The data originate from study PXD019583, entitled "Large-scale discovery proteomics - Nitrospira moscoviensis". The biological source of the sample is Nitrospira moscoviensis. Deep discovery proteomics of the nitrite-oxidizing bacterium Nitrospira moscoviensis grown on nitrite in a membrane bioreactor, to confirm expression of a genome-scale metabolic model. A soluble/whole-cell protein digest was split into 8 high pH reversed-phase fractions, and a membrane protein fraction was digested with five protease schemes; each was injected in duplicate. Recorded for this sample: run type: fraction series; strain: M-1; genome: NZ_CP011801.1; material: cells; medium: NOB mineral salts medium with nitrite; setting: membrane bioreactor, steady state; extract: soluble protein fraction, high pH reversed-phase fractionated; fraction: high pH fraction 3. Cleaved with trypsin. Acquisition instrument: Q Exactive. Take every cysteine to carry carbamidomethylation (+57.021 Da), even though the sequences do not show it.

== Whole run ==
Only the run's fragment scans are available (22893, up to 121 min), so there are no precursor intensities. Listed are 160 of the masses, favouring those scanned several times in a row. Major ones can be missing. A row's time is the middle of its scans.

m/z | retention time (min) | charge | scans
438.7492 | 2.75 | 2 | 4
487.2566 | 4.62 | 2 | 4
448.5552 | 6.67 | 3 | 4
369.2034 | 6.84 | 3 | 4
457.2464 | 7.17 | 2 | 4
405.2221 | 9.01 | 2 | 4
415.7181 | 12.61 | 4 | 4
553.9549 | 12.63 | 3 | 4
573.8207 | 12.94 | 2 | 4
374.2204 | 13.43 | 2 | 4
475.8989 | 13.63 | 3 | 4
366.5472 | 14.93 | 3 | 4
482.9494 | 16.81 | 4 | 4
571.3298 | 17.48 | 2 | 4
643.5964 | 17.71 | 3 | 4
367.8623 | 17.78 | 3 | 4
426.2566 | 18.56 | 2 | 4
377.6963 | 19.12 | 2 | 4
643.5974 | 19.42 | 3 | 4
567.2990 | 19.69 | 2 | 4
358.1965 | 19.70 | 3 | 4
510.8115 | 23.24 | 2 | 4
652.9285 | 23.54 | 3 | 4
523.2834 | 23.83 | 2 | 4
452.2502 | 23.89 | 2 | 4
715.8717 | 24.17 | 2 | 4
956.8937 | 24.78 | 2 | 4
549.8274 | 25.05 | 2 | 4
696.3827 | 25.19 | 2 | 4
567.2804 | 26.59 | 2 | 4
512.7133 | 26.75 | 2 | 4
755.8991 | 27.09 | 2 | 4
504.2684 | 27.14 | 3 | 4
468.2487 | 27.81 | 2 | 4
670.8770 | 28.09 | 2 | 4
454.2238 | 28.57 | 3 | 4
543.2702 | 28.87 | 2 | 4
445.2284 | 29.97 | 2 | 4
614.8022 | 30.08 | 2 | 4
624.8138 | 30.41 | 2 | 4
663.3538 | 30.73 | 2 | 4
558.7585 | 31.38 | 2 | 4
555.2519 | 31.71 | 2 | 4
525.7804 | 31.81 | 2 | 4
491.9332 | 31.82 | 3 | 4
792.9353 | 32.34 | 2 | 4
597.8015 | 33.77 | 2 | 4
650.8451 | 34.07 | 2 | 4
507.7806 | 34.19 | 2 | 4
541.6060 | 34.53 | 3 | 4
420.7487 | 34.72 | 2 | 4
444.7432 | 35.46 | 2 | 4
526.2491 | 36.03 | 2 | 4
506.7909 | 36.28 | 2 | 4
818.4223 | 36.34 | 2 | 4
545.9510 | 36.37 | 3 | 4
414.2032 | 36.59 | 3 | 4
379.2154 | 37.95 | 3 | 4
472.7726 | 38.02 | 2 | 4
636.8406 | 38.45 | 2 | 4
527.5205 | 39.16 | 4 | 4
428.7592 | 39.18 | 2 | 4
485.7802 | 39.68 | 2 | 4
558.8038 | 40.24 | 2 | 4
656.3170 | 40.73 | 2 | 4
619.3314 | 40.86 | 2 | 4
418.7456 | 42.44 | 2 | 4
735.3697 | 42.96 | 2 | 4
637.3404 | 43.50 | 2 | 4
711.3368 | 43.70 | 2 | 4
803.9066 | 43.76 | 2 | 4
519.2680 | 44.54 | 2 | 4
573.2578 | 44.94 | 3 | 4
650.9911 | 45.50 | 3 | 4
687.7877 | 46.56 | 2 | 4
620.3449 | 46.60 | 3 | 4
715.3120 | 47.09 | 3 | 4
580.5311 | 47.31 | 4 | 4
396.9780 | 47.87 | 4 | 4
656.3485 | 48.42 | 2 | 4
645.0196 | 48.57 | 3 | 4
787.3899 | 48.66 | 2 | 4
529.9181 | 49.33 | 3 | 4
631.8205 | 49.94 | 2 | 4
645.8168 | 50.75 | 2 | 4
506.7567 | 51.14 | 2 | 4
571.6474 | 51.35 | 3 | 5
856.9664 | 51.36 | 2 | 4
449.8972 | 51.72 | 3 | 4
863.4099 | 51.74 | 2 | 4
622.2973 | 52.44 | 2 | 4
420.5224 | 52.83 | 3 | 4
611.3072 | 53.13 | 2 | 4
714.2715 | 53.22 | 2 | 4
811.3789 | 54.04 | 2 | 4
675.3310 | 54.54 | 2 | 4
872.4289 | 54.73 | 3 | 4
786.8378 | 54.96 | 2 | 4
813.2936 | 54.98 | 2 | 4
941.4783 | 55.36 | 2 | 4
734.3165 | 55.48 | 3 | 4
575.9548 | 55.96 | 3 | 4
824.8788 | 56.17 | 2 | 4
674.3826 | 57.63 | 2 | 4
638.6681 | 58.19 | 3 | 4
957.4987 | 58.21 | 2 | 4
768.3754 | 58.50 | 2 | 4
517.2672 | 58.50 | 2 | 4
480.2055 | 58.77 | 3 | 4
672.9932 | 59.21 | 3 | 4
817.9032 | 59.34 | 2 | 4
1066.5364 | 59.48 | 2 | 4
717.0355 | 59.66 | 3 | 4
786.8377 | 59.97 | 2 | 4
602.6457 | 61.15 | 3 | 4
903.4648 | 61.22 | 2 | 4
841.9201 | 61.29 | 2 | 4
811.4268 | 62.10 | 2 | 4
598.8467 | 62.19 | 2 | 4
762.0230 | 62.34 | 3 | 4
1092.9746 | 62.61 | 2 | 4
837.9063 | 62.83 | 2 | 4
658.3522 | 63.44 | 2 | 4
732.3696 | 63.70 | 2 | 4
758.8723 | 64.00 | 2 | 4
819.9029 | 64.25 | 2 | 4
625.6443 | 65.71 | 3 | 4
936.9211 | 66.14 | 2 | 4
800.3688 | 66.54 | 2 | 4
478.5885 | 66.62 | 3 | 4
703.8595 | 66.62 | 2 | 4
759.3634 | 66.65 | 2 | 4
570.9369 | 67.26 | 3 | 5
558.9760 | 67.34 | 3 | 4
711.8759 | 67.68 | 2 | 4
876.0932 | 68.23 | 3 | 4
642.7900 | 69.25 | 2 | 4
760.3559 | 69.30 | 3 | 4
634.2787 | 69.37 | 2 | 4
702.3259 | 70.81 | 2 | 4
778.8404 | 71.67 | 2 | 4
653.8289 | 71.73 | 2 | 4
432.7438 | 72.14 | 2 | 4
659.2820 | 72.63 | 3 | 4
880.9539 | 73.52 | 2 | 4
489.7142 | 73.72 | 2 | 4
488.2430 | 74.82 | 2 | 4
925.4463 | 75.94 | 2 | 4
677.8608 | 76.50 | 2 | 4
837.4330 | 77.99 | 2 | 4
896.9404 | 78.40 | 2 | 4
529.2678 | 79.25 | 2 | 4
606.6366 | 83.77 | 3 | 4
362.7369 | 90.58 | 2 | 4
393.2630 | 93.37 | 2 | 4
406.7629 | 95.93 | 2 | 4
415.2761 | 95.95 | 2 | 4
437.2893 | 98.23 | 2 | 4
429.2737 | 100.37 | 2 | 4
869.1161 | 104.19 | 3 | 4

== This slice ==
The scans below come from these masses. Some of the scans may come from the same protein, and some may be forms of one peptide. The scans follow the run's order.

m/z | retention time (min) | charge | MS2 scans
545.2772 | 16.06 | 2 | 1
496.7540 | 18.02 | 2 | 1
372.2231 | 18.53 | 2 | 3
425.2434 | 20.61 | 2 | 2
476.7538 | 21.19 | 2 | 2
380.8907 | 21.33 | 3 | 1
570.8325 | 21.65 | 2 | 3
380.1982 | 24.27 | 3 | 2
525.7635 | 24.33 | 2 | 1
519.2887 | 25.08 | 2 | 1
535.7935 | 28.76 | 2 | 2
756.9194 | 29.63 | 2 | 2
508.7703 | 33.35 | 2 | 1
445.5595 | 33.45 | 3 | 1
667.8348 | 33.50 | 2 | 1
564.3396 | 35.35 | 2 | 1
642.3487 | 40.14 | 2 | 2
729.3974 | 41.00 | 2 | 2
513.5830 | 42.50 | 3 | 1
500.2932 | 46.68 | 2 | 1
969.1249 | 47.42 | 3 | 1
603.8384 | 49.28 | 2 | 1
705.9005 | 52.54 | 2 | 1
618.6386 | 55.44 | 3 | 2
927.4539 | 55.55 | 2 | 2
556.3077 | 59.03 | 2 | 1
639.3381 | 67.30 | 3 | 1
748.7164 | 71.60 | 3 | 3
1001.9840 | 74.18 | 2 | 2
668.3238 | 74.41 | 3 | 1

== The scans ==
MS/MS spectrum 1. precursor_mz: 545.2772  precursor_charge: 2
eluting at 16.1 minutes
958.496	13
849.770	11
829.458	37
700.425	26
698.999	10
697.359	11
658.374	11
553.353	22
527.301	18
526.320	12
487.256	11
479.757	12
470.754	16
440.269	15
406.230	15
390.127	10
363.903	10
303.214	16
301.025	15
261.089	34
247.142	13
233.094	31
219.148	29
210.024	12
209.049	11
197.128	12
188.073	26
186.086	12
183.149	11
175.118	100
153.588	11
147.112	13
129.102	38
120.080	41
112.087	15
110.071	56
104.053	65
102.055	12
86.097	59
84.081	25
Call: MEEFLHKR
P(correct): 0.99
Protein: Negative regulator of genetic competence ClpC/MecB (clpC, A0A0K2GD33)
Matched peaks: 175.118 [y1], 104.053 [imm M], 86.097 [imm L/I], 110.071 [imm H], 120.080 [imm F], 829.458 [y6], 261.089 [b2], 233.094 [a2], 700.425 [y5], 84.081 [imm K-NH3], 553.353 [y4], 470.754 [y7-H2O++], 303.214 [y2], 112.087 [imm R-NH3], 406.230 [y6-H2O++], 440.269 [y3], 958.496 [y7], 102.055 [imm E], 479.757 [y7++], 390.127 [b3]

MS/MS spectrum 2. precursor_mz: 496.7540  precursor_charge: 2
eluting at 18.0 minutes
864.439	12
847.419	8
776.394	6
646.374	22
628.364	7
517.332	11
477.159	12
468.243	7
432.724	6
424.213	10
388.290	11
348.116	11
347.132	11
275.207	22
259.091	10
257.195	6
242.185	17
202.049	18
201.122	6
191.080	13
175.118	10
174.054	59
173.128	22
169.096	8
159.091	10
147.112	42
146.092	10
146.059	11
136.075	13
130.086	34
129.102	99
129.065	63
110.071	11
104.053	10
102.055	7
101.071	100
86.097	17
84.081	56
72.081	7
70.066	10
Call: AM(+15.99)EQELKK
P(correct): 0.98
Protein: Negative regulator of genetic competence ClpC/MecB (clpC, A0A0K2GD33)
Matched peaks: 101.071 [imm Q], 129.102 [y1-H2O], 84.081 [imm K-NH3], 147.112 [y1], 130.086 [y1-NH3], 275.207 [y2], 86.097 [imm L/I], 517.332 [y4], 388.290 [y3], 104.053 [imm M], 628.364 [y5-NH3], 102.055 [imm E], 257.195 [y2-H2O]

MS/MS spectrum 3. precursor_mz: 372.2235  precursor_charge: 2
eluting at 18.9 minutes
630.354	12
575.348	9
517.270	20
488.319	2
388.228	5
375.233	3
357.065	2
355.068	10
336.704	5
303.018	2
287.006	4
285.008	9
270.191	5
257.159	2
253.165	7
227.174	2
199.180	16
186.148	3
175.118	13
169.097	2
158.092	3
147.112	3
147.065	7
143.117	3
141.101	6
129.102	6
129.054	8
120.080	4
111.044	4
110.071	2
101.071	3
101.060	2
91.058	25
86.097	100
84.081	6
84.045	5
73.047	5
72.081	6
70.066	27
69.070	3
Call: APSLTVR
P(correct): 0.85
Protein: PD-(D/E)XK endonuclease-like domain-containing protein (NITMOv2_2265, A0A0K2GCJ3)
Matched peaks: 86.097 [imm L/I], 70.066 [imm P], 175.118 [y1], 575.348 [y5], 141.101 [a2], 72.081 [imm V], 336.704 [y6++], 375.233 [y3], 158.092 [y1-NH3], 488.319 [y4], 257.159 [y2-NH3], 169.097 [b2]

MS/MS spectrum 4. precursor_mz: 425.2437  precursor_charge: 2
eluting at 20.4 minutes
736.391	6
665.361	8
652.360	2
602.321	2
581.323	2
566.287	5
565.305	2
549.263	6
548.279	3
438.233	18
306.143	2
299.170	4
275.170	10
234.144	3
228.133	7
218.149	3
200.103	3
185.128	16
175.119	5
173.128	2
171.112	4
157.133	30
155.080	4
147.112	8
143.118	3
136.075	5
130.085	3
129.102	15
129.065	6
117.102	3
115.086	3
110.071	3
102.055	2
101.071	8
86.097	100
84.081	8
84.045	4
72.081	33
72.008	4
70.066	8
Call: LAVQYGAK
P(correct): 0.99
Protein: Adenylate kinase (adk, A0A0K2G9N7)
Matched peaks: 86.097 [imm L/I], 72.081 [imm V], 157.133 [a2], 438.233 [y4], 185.128 [b2], 129.102 [y1-H2O], 275.170 [y3], 84.081 [imm K-NH3], 665.361 [y6], 147.112 [y1], 101.071 [imm Q], 228.133 [int(VQ)], 129.065 [int(GA)], 549.263 [y5-NH3], 736.391 [y7], 136.075 [imm Y], 566.287 [y5], 171.112 [int(AV)], 299.170 [int(AVQ)], 84.045 [imm Q-NH3], 143.118 [int(AV-CO)], 218.149 [y2], 130.085 [y1-NH3]

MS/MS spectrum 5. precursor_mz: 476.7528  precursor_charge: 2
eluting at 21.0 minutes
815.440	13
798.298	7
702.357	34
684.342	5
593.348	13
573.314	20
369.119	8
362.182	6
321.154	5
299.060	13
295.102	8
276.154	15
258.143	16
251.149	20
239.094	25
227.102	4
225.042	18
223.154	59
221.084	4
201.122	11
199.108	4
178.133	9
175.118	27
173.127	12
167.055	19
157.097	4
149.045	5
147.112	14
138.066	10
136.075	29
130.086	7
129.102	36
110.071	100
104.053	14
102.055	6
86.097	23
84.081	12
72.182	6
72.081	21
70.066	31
Call: HIEGPMLR
P(correct): 0.99
Protein: Histidinol-phosphate aminotransferase (hisC, A0A0K2G736)
Matched peaks: 110.071 [imm H], 223.154 [a2], 702.357 [y6], 70.066 [imm P], 175.118 [y1], 86.097 [imm L/I], 573.314 [y5], 251.149 [b2], 104.053 [imm M], 815.440 [y7], 362.182 [b3-H2O], 102.055 [imm E], 684.342 [y6-H2O]

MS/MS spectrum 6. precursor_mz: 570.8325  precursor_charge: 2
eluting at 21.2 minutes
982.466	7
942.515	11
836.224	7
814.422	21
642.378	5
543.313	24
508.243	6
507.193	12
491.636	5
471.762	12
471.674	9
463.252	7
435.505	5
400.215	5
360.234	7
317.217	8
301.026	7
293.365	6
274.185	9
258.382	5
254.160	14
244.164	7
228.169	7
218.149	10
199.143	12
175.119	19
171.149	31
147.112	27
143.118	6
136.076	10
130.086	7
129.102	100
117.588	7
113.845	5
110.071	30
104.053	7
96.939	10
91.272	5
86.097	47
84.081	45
Call: VVKGDVPEGLK
P(correct): 0.99
Protein: Chaperone protein ClpB (clpB, A0A0K2GCG7)
Matched peaks: 129.102 [y1-H2O], 86.097 [imm L/I], 84.081 [imm K-NH3], 171.149 [a2], 147.112 [y1], 543.313 [y5], 814.422 [y8], 199.143 [b2], 471.762 [y9++], 942.515 [y9], 317.217 [y3], 130.086 [y1-NH3], 463.252 [y9-NH3++], 642.378 [y6], 400.215 [int(VKGD)]

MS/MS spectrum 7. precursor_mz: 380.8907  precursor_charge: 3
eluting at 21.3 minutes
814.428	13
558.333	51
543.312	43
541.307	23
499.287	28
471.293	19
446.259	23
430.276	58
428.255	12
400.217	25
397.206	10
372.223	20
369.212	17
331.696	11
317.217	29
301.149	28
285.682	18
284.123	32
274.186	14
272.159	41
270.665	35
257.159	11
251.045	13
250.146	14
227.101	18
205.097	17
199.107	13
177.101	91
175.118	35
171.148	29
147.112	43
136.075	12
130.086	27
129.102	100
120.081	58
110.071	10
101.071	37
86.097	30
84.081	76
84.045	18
The same neutral mass as scan 6, in a different charge state and at about the same time. The peaks in common include that scan's y1, y3, y5 and y8.
Call: VVKGDVPEGLK
P(correct): 0.99
Protein: Chaperone protein ClpB (clpB, A0A0K2GCG7)
Matched peaks: 129.102 [y1-H2O], 84.081 [imm K-NH3], 147.112 [y1], 543.312 [y5], 272.159 [y5++], 284.123 [int(PEG)], 86.097 [imm L/I], 317.217 [y3], 171.148 [a2], 301.149 [int(KGD)], 499.287 [b5], 130.086 [y1-NH3], 400.217 [int(VKGD)], 446.259 [y4], 471.293 [a5], 84.045 [imm E-H2O], 250.146 [b5++], 814.428 [y8], 397.206 [int(PEGL)]

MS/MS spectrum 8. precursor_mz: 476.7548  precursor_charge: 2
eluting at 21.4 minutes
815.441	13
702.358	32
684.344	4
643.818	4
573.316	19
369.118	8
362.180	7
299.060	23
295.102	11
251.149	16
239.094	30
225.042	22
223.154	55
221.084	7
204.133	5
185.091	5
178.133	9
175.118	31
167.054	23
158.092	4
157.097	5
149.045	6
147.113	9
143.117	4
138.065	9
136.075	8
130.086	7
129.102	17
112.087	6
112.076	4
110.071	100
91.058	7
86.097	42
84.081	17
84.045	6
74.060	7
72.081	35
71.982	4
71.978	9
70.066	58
Same precursor as scan 5 and at about the same time. The peaks in common include scan 5's b2, y1, y5, y6 and y7.
Call: HIEGPMLR
P(correct): 0.99
Protein: Histidinol-phosphate aminotransferase (hisC, A0A0K2G736)
Matched peaks: 110.071 [imm H], 70.066 [imm P], 223.154 [a2], 86.097 [imm L/I], 702.358 [y6], 175.118 [y1], 573.316 [y5], 251.149 [b2], 815.441 [y7], 362.180 [b3-H2O], 112.087 [imm R-NH3], 84.045 [imm E-H2O], 158.092 [y1-NH3], 684.344 [y6-H2O]

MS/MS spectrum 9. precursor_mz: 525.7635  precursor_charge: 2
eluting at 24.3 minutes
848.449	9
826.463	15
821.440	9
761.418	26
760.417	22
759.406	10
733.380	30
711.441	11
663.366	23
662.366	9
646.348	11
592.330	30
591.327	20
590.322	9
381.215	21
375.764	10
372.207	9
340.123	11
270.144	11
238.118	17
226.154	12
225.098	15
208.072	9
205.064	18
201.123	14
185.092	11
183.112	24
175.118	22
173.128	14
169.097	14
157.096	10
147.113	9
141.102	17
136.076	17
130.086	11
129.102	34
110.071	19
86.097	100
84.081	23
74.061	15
Call: M(+15.99)GLSTEQIR
P(correct): 0.99
Protein: Negative regulator of genetic competence ClpC/MecB (clpC, A0A0K2GD33)
Matched peaks: 86.097 [imm L/I], 733.380 [y6], 175.118 [y1], 205.064 [b2], 74.061 [imm T], 646.348 [y5]

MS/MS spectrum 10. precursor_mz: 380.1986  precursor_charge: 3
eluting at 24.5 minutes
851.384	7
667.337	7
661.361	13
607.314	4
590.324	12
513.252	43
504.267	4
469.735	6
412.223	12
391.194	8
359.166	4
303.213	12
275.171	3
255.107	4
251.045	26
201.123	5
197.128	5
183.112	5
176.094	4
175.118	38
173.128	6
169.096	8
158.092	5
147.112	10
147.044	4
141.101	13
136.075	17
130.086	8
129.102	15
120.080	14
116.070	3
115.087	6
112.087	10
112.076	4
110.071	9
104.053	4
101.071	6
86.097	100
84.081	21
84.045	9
Call: LSDRYITDR
P(correct): 0.99
Protein: Negative regulator of genetic competence ClpC/MecB (clpC, A0A0K2GD33)
Matched peaks: 86.097 [imm L/I], 513.252 [y8++], 175.118 [y1], 136.075 [imm Y], 412.223 [y6++], 112.087 [imm R-NH3], 391.194 [y3], 667.337 [y5], 469.735 [y7++], 173.128 [a2], 158.092 [y1-NH3], 183.112 [b2-H2O], 201.123 [b2], 359.166 [int(SDR)]

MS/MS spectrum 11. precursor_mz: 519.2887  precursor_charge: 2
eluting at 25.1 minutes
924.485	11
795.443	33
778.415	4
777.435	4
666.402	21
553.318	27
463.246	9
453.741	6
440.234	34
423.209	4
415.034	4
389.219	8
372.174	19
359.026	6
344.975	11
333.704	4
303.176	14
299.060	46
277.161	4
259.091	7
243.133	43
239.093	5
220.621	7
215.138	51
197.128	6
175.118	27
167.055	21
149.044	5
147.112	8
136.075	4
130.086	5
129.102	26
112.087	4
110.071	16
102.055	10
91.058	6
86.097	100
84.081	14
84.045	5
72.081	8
Call: LEELLHQR
P(correct): 0.99
Protein: Chaperone protein ClpB (clpB, A0A0K2GCG7)
Matched peaks: 86.097 [imm L/I], 215.138 [a2], 243.133 [b2], 440.234 [y3], 795.443 [y6], 175.118 [y1], 553.318 [y4], 666.402 [y5], 372.174 [b3], 110.071 [imm H], 303.176 [y2], 924.485 [y7], 102.055 [imm E], 389.219 [y6-H2O++], 259.091 [int(EE)], 453.741 [y7-H2O++], 84.045 [imm E-H2O], 423.209 [y3-NH3], 777.435 [y6-H2O], 333.704 [y5++], 277.161 [y4++], 778.415 [y6-NH3], 112.087 [imm R-NH3]

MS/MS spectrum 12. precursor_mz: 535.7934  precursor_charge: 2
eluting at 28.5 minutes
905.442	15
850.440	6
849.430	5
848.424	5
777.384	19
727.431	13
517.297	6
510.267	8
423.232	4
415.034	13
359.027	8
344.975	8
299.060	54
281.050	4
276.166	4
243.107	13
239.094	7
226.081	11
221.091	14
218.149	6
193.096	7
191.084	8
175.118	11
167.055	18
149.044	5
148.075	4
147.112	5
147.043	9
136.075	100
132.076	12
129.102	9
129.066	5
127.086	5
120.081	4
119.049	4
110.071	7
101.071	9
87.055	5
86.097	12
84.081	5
Call: NQTPLGLEAK
P(correct): 0.99
Protein: Adenylate kinase (adk, A0A0K2G9N7)
Matched peaks: 243.107 [b2], 727.431 [y7], 86.097 [imm L/I], 226.081 [b2-NH3], 129.102 [y1-H2O], 101.071 [imm Q], 218.149 [y2], 517.297 [y5], 87.055 [a1], 147.112 [y1], 84.081 [imm K-NH3]

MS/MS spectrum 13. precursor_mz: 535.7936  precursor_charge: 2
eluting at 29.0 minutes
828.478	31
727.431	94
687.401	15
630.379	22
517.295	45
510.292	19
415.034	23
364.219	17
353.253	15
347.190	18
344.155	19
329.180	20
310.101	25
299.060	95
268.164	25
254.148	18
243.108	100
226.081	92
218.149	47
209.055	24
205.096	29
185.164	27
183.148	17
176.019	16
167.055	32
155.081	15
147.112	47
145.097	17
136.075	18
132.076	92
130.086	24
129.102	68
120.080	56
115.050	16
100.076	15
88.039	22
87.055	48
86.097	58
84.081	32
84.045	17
The same precursor as scan 12 and at about the same time. The peaks in common include that scan's b2, y1, y2, y5 and y7.
Call: NQTPLGLEAK
P(correct): 0.99
Protein: Adenylate kinase (adk, A0A0K2G9N7)
Matched peaks: 243.108 [b2], 727.431 [y7], 226.081 [b2-NH3], 129.102 [y1-H2O], 86.097 [imm L/I], 87.055 [a1], 218.149 [y2], 147.112 [y1], 517.295 [y5], 84.081 [imm K-NH3], 828.478 [y8], 268.164 [int(PLG)], 130.086 [y1-NH3], 630.379 [y6], 329.180 [y3-H2O], 344.155 [b3], 510.292 [int(PLGLE)], 347.190 [y3], 364.219 [y7++], 84.045 [imm E-H2O]

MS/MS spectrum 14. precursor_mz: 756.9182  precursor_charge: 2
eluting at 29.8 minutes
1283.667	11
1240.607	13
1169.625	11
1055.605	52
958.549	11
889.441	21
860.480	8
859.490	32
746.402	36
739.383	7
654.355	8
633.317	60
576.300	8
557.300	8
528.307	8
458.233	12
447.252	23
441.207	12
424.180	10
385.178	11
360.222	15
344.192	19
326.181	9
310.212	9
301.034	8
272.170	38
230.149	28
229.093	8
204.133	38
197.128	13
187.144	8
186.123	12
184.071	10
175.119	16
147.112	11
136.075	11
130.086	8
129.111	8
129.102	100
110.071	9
Call: TKNNPVLIGESGVGK
P(correct): 0.99
Protein: Negative regulator of genetic competence ClpC/MecB (clpC, A0A0K2GD33)
Matched peaks: 129.102 [y1-H2O], 633.317 [y7], 1055.605 [y11], 204.133 [y2], 746.402 [y8], 859.490 [y9], 230.149 [b2], 447.252 [y5], 344.192 [b3], 360.222 [y4], 197.128 [int(PV)], 458.233 [b4], 441.207 [b4-NH3], 186.123 [y2-H2O], 958.549 [y10], 147.112 [y1], 310.212 [int(PVL)], 326.181 [b3-H2O], 528.307 [y11++], 654.355 [b6], 229.093 [int(NN)], 576.300 [y6], 130.086 [y1-NH3]

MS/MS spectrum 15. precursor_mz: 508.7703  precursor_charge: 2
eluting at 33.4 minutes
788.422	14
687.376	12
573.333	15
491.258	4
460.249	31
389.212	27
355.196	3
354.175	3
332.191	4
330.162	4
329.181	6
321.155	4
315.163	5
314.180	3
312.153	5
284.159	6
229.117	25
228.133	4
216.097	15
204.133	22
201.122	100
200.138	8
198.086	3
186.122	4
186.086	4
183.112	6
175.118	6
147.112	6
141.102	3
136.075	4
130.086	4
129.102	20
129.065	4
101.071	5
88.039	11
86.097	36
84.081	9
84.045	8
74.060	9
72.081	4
Call: DLTNLAGQGK
P(correct): 0.99
Protein: Chaperone protein ClpB (clpB, A0A0K2GCG7)
Matched peaks: 201.122 [a2], 86.097 [imm L/I], 460.249 [y5], 389.212 [y4], 229.117 [b2], 204.133 [y2], 129.102 [y1-H2O], 573.333 [y6], 216.097 [int(TN)], 788.422 [y8], 687.376 [y7], 88.039 [a1], 74.060 [imm T], 84.081 [imm K-NH3], 84.045 [imm Q-NH3], 200.138 [int(NL-CO)], 147.112 [y1], 329.181 [int(LTN)], 101.071 [imm Q], 312.153 [b3-H2O], 315.163 [y3-NH3], 186.122 [y2-H2O], 130.086 [y1-NH3], 332.191 [y3], 129.065 [int(AG)], 228.133 [int(NL)], 330.162 [b3], 186.086 [int(GQ)], 198.086 [int(TN-H2O)], 314.180 [y3-H2O]

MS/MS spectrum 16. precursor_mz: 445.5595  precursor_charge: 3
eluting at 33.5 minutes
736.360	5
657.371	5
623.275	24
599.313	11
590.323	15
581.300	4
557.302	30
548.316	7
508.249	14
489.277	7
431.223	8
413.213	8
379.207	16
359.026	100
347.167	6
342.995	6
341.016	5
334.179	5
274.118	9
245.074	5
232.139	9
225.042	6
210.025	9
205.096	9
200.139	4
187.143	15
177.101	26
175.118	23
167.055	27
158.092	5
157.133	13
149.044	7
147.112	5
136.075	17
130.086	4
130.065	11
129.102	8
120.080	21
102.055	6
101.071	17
Call: KSNTPALDEFGR
P(correct): 0.99
Protein: Negative regulator of genetic competence ClpC/MecB (clpC, A0A0K2GD33)
Matched peaks: 623.275 [y5], 175.118 [y1], 120.080 [imm F], 379.207 [y3], 508.249 [y4], 599.313 [b6], 232.139 [y2], 413.213 [b4-H2O], 431.223 [b4], 102.055 [imm E], 736.360 [y6], 158.092 [y1-NH3], 581.300 [b6-H2O]

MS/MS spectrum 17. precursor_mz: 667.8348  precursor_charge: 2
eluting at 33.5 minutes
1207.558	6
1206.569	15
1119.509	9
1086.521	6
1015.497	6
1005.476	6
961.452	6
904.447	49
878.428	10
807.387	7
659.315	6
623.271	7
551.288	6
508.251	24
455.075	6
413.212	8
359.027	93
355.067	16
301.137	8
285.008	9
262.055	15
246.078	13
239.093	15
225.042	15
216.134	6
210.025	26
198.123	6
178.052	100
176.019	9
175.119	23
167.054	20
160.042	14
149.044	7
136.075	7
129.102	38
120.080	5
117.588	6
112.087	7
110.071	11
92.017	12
Same neutral mass as scan 16, in a different charge state and at about the same time. The peaks in common include scan 16's y1, y4 and y5.
Call: KSNTPALDEFGR
P(correct): 0.99
Protein: Negative regulator of genetic competence ClpC/MecB (clpC, A0A0K2GD33)
Matched peaks: 904.447 [y8], 508.251 [y4], 175.119 [y1], 1206.569 [y11], 413.212 [b4-H2O], 807.387 [y7], 623.271 [y5], 112.087 [imm R-NH3], 1086.521 [b10-NH3], 198.123 [b2-H2O], 216.134 [b2], 659.315 [p-NH3++], 120.080 [imm F]

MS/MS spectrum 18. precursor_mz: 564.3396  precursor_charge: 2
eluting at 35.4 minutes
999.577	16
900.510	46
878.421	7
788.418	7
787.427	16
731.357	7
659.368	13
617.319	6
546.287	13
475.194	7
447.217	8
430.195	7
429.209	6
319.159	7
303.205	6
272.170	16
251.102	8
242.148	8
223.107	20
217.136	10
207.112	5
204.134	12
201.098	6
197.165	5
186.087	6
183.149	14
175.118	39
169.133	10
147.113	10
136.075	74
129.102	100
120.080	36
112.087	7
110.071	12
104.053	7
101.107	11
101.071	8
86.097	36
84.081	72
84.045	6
Call: KVLQLEIER
P(correct): 0.99
Protein: Chaperone protein ClpB (clpB, A0A0K2GCG7)
Matched peaks: 84.081 [imm K-NH3], 900.510 [y7], 175.118 [y1], 86.097 [imm L/I], 999.577 [y8], 787.427 [y6], 659.368 [y5], 546.287 [y4], 101.107 [a1], 101.071 [imm Q], 112.087 [imm R-NH3], 84.045 [imm E-H2O]

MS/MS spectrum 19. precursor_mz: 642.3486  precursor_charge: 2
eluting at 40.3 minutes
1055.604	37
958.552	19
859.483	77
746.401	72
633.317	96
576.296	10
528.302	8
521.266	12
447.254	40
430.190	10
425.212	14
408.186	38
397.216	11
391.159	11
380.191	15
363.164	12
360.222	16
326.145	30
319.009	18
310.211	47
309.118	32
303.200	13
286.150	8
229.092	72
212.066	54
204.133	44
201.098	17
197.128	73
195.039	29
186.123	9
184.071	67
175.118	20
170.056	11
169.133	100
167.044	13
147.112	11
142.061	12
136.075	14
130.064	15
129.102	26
Against scan 14, this peptide measures about 229.14 Da lighter. The peaks in common include scan 14's y5, y6, y7, y8, y9, y10, y11 and y11++. Moved by the same mass: scan 14's b4 to 229.092 (b2 here), b6 to 425.212 (b4 here).
Call: NNPVLIGESGVGK
P(correct): 0.99
Protein: Negative regulator of genetic competence ClpC/MecB (clpC, A0A0K2GD33)
Matched peaks: 169.133 [int(PV-CO)], 633.317 [y7], 859.483 [y9], 197.128 [int(PV)], 746.401 [y8], 229.092 [b2], 212.066 [b2-NH3], 310.211 [int(PVL)], 204.133 [y2], 447.254 [y5], 408.186 [b4-NH3], 1055.604 [y11], 309.118 [b3-NH3], 326.145 [b3], 129.102 [y1-H2O], 958.552 [y10], 201.098 [a2], 360.222 [y4], 425.212 [b4], 303.200 [y3], 521.266 [b5-NH3], 147.112 [y1], 397.216 [a4], 576.296 [y6], 186.123 [y2-H2O], 528.302 [y11++]

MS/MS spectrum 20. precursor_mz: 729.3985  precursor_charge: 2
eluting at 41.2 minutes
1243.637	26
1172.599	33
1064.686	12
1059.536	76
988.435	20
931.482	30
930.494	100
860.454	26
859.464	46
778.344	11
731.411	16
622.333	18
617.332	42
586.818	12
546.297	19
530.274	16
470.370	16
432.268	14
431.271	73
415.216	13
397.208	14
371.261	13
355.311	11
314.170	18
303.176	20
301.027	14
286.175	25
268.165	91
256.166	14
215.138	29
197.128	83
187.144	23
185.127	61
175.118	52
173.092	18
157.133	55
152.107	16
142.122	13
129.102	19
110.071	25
Call: LTALEAELADKQR
P(correct): 0.99
Protein: Chaperone protein ClpB (clpB, A0A0K2GCG7)
Matched peaks: 930.494 [y8], 268.165 [b3-H2O], 197.128 [b2-H2O], 1059.536 [y9], 431.271 [y3], 185.127 [int(AL)], 157.133 [int(AL-CO)], 175.118 [y1], 859.464 [y7], 617.332 [y5], 215.138 [b2], 286.175 [b3], 187.144 [a2], 303.176 [y2], 546.297 [y4], 622.333 [y11++], 314.170 [int(ALE)], 173.092 [int(TA)], 530.274 [y9++], 415.216 [int(TALE)], 586.818 [y10++]

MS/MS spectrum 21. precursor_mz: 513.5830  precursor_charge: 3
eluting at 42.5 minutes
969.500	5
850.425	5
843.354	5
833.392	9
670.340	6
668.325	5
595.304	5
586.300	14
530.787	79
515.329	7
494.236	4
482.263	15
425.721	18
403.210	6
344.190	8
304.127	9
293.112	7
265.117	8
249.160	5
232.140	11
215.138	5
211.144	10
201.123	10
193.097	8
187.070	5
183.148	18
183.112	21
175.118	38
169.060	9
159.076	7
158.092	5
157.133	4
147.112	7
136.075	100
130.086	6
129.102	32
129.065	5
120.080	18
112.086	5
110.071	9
Call: EGYEPLYGARPMR
P(correct): 0.99
Protein: Negative regulator of genetic competence ClpC/MecB (clpC, A0A0K2GD33)
Matched peaks: 136.075 [imm Y], 530.787 [y9++], 175.118 [y1], 183.148 [int(PL-CO)], 425.721 [y7++], 482.263 [y8++], 586.300 [y10-H2O++], 211.144 [int(PL)], 833.392 [y7-NH3], 169.060 [b2-H2O], 265.117 [int(YE-CO)], 344.190 [y6++], 293.112 [int(YE)], 159.076 [a2], 670.340 [y6-NH3], 403.210 [y3], 187.070 [b2], 850.425 [y7], 112.086 [imm R-NH3], 595.304 [y10++], 129.065 [int(GA)], 158.092 [y1-NH3], 668.325 [y11-NH3++]

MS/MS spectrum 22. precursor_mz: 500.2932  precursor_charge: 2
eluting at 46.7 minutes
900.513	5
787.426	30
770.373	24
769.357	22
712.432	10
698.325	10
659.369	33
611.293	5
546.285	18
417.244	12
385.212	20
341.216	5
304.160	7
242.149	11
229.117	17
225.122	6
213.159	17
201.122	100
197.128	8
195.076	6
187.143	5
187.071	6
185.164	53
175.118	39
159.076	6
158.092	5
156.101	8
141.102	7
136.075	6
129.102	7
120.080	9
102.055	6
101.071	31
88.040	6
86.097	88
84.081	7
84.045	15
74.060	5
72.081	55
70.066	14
Relative to scan 18, this peptide measures about 128.09 Da lighter. The peaks in common include that scan's y1, y4, y5, y6 and y7.
Call: VLQLEIER
P(correct): 0.99
Protein: Chaperone protein ClpB (clpB, A0A0K2GCG7)
Matched peaks: 86.097 [imm L/I], 72.081 [imm V], 185.164 [a2], 175.118 [y1], 659.369 [y5], 101.071 [imm Q], 787.426 [y6], 385.212 [y6-H2O++], 546.285 [y4], 213.159 [b2], 84.045 [imm E-H2O], 417.244 [y3], 242.149 [int(LQ)], 304.160 [y2], 102.055 [imm E], 900.513 [y7], 341.216 [b3], 158.092 [y1-NH3]

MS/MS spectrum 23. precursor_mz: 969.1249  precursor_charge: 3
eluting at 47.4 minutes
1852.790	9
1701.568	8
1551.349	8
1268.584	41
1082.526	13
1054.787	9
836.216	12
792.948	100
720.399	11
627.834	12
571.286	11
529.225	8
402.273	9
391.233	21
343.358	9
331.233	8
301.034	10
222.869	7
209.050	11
Call: not identified

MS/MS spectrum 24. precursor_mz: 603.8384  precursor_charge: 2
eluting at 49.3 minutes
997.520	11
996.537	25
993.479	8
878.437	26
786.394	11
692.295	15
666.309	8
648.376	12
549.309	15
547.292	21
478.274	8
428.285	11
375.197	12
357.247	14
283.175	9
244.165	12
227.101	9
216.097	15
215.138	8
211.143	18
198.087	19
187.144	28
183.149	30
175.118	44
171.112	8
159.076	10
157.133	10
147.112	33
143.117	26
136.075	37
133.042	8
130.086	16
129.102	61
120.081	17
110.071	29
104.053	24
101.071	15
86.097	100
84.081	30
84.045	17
Call: LPPLADGDAPLK
P(correct): 0.99
Protein: PD-(D/E)XK endonuclease-like domain-containing protein (NITMOv2_2265, A0A0K2GCJ3)
Matched peaks: 86.097 [imm L/I], 129.102 [y1-H2O], 147.112 [y1], 183.149 [a2], 84.081 [imm K-NH3], 996.537 [y10], 547.292 [y11++], 211.143 [b2], 130.086 [y1-NH3], 357.247 [y3], 786.394 [y8], 428.285 [y4]

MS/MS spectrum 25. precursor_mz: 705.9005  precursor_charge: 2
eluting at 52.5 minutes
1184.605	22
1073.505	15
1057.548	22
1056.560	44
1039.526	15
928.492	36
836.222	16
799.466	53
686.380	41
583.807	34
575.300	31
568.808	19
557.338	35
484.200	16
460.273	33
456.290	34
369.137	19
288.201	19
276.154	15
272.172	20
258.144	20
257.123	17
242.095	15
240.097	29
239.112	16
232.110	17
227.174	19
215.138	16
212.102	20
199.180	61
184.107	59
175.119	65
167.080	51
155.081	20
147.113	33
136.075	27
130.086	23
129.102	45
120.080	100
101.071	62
Call: LIQQELETPIAR
P(correct): 0.99
Protein: Chaperone protein ClpB (clpB, A0A0K2GCG7)
Matched peaks: 175.119 [y1], 101.071 [imm Q], 199.180 [a2], 799.466 [y7], 1056.560 [y9], 686.380 [y6], 557.338 [y5], 583.807 [y10-H2O++], 456.290 [y4], 227.174 [b2], 1039.526 [y9-NH3]

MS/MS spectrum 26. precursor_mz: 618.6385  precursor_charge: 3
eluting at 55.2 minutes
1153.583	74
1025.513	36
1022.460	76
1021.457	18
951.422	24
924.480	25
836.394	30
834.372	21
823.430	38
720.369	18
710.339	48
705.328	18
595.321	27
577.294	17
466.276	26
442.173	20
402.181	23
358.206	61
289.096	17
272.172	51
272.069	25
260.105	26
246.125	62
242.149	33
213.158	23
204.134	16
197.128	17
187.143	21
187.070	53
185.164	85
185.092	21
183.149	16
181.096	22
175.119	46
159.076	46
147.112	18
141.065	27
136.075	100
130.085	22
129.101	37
Call: GEIQCIGATTLDEYRK
P(correct): 0.99
Protein: Negative regulator of genetic competence ClpC/MecB (clpC, A0A0K2GD33)
Matched peaks: 136.075 [imm Y], 1153.583 [y10], 187.070 [b2], 710.339 [y5], 159.076 [a2], 823.430 [y6], 129.101 [y1-H2O], 1025.513 [y8], 242.149 [int(IGA)], 595.321 [y4], 466.276 [y3], 924.480 [y7], 402.181 [int(IQC)], 130.085 [y1-NH3], 705.328 [y12-NH3++], 147.112 [y1], 577.294 [y10++]

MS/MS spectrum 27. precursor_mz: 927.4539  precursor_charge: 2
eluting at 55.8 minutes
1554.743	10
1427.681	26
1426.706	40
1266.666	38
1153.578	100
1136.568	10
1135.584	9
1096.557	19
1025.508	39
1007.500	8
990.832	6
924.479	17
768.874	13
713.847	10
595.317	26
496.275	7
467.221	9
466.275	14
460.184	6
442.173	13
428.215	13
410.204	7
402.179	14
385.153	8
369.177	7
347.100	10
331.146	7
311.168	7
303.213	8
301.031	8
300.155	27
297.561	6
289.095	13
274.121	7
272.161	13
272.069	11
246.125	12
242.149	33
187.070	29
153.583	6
Same neutral mass as scan 26, at another charge. Shared peaks include scan 26's b2, y3, y4, y7, y8 and y10.
Call: GEIQCIGATTLDEYRK
P(correct): 0.99
Protein: Negative regulator of genetic competence ClpC/MecB (clpC, A0A0K2GD33)
Matched peaks: 1153.578 [y10], 1426.706 [y12], 1025.508 [y8], 1266.666 [y11], 242.149 [int(IQ)], 187.070 [b2], 300.155 [b3], 595.317 [y4], 1096.557 [y9], 924.479 [y7], 402.179 [int(IQC)], 466.275 [y3], 289.095 [int(QC)], 768.874 [y13-H2O++], 428.215 [b4], 272.161 [a3], 246.125 [int(CI-CO)], 1136.568 [y10-NH3], 1554.743 [y13], 713.847 [y12++], 1135.584 [y10-H2O], 303.213 [y2], 1007.500 [y8-H2O], 410.204 [b4-H2O], 274.121 [int(CI)]

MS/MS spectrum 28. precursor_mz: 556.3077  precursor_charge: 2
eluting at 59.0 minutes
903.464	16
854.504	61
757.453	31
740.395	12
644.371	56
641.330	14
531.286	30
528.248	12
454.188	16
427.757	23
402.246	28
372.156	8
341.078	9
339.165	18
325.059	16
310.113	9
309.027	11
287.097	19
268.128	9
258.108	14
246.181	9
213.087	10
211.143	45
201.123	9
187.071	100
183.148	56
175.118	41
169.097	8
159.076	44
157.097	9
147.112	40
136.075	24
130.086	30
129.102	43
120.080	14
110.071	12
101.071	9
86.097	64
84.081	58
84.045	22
Call: DAAPLLEAVGR
P(correct): 0.99
Protein: PD-(D/E)XK endonuclease-like domain-containing protein (NITMOv2_2265, A0A0K2GCJ3)
Matched peaks: 187.071 [b2], 86.097 [imm L/I], 854.504 [y8], 644.371 [y6], 183.148 [int(PL-CO)], 211.143 [int(PL)], 159.076 [a2], 129.102 [int(VG-CO)], 175.118 [y1], 757.453 [y7], 531.286 [y5], 402.246 [y4], 427.757 [y8++], 84.045 [imm E-H2O], 258.108 [b3], 157.097 [int(VG)], 169.097 [int(AP)]

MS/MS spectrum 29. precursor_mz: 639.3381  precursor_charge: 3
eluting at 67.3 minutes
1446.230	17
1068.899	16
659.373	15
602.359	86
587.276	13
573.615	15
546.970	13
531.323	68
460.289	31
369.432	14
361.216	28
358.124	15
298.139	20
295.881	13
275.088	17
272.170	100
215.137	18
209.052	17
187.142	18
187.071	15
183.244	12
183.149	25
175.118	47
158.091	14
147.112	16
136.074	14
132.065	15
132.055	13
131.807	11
Call: LLKEEVDEDEIAAVVSR selected as M+1
P(correct): 0.90
Protein: Chaperone protein ClpB (clpB, A0A0K2GCG7)
Matched peaks: 602.359 [y6], 531.323 [y5], 175.118 [y1], 460.289 [y4], 361.216 [y3], 158.091 [y1-NH3]

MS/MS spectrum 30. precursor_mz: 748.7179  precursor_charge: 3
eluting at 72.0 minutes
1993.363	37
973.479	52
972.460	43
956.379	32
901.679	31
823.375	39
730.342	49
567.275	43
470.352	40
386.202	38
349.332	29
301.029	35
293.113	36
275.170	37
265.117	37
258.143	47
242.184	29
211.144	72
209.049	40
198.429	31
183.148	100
Call: LKVYEEQTAPLIEYYEQK
P(correct): 0.90
Protein: Adenylate kinase (adk, A0A0K2G9N7)
Matched peaks: 730.342 [y5], 258.143 [y2-NH3], 567.275 [y4], 972.460 [y7], 386.202 [y3-H2O], 275.170 [y2], 242.184 [b2]

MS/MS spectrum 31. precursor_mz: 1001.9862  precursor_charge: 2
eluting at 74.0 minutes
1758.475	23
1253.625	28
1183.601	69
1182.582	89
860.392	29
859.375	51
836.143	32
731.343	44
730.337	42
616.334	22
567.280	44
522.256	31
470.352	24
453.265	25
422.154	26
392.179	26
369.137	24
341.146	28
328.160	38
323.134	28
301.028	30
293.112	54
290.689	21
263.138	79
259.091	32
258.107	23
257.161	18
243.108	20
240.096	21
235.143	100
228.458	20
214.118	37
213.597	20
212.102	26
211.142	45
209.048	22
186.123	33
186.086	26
Call: VYEEQTAPLIEYYEQK
P(correct): 0.90
Protein: Adenylate kinase (adk, A0A0K2G9N7)
Matched peaks: 235.143 [a2], 1182.582 [y9], 263.138 [b2], 859.375 [y6], 567.280 [y4], 730.337 [y5], 1253.625 [y10], 422.154 [int(YEE)], 392.179 [b3], 453.265 [int(PLIE)], 616.334 [int(PLIEY)], 257.161 [y2-H2O]

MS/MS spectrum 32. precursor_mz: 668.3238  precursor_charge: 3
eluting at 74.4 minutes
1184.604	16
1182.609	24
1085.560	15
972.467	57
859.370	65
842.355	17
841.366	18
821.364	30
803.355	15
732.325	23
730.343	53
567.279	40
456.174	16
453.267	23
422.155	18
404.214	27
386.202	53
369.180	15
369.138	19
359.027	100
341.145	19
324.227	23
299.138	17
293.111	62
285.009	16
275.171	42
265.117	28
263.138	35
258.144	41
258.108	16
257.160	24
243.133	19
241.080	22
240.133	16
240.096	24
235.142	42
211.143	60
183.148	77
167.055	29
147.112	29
Same neutral mass as scan 31, in a different charge state and at about the same time. Recurring here: that scan's b2, y4, y5 and y6.
Call: VYEEQTAPLIEYYEQK
P(correct): 0.99
Protein: Adenylate kinase (adk, A0A0K2G9N7)
Matched peaks: 183.148 [int(PL-CO)], 859.370 [y6], 293.111 [int(YE)], 211.143 [int(PL)], 972.467 [y7], 386.202 [y3-H2O], 730.343 [y5], 275.171 [y2], 235.142 [a2], 258.144 [y2-NH3], 567.279 [y4], 263.138 [b2], 821.364 [b7], 147.112 [y1], 265.117 [int(YE-CO)], 404.214 [y3], 257.160 [y2-H2O], 1182.609 [y9], 240.096 [int(EQ-H2O)], 453.267 [int(PLIE)], 732.325 [b6-H2O], 324.227 [int(PLI)], 243.133 [int(IE)], 422.155 [int(YEE)], 841.366 [y6-H2O], 842.355 [y6-NH3], 258.108 [int(EQ)], 456.174 [int(EYY)], 803.355 [b7-H2O], 1085.560 [y8]

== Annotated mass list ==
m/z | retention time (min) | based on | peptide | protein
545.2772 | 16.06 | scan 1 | MEEFLHKR | clpC
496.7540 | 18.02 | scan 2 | AM(+15.99)EQELKK | clpC
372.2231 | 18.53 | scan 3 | APSLTVR | PD-(D/E)XK endonuclease-like domain-containing protein (A0A0K2GCJ3)
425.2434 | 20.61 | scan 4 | LAVQYGAK | adk
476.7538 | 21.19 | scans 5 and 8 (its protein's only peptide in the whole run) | HIEGPMLR | hisC (rests on one peptide)
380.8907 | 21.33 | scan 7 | VVKGDVPEGLK | clpB
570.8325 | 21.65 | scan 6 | VVKGDVPEGLK | clpB
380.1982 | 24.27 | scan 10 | LSDRYITDR | clpC
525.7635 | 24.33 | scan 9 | M(+15.99)GLSTEQIR | clpC
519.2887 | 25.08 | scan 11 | LEELLHQR | clpB
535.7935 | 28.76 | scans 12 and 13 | NQTPLGLEAK | adk
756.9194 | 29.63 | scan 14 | TKNNPVLIGESGVGK | clpC
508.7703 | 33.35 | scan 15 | DLTNLAGQGK | clpB
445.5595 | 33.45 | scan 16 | KSNTPALDEFGR | clpC
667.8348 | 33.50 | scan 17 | KSNTPALDEFGR | clpC
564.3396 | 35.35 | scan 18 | KVLQLEIER | clpB
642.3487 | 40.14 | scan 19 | NNPVLIGESGVGK | clpC
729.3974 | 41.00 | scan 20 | LTALEAELADKQR | clpB
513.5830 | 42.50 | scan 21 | EGYEPLYGARPMR | clpC
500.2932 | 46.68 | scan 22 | VLQLEIER | clpB
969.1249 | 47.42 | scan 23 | unassigned | -
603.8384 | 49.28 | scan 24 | LPPLADGDAPLK | PD-(D/E)XK endonuclease-like domain-containing protein (A0A0K2GCJ3)
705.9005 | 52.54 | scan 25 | LIQQELETPIAR | clpB
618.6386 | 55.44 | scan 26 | GEIQCIGATTLDEYRK | clpC
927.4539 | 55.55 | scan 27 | GEIQCIGATTLDEYRK | clpC
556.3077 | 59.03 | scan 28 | DAAPLLEAVGR | PD-(D/E)XK endonuclease-like domain-containing protein (A0A0K2GCJ3)
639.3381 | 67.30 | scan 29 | LLKEEVDEDEIAAVVSR selected as M+1 | clpB
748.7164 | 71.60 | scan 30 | LKVYEEQTAPLIEYYEQK | adk
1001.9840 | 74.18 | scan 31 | VYEEQTAPLIEYYEQK | adk
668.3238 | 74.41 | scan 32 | VYEEQTAPLIEYYEQK | adk

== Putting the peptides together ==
- Scans 1, 2, 9, 10, 14, 16, 17, 19, 21, 26 and 27: 9 peptides of Negative regulator of genetic competence ClpC/MecB (clpC, A0A0K2GD33). These scans cover residues 52-60, 154-165, 197-211, 304-319, 374-382, 412-419, 499-506 and 750-762 of its 808 residues.
- Scans 3, 24 and 28: 3 peptides of PD-(D/E)XK endonuclease-like domain-containing protein (NITMOv2_2265, A0A0K2GCJ3). These scans cover residues 276-282, 696-706 and 886-897 of its 1059 residues.
- Scans 4, 12, 13, 30, 31 and 32: 4 peptides of Adenylate kinase (adk, A0A0K2G9N7). These scans cover residues 20-27, 41-50 and 172-189 of its 218 residues.
- Scans 6, 7, 11, 15, 18, 20, 22, 25 and 29: 8 peptides of Chaperone protein ClpB (clpB, A0A0K2GCG7). These scans cover residues 166-175, 222-232, 417-425, 440-452, 529-545, 565-572 and 824-835 of its 865 residues.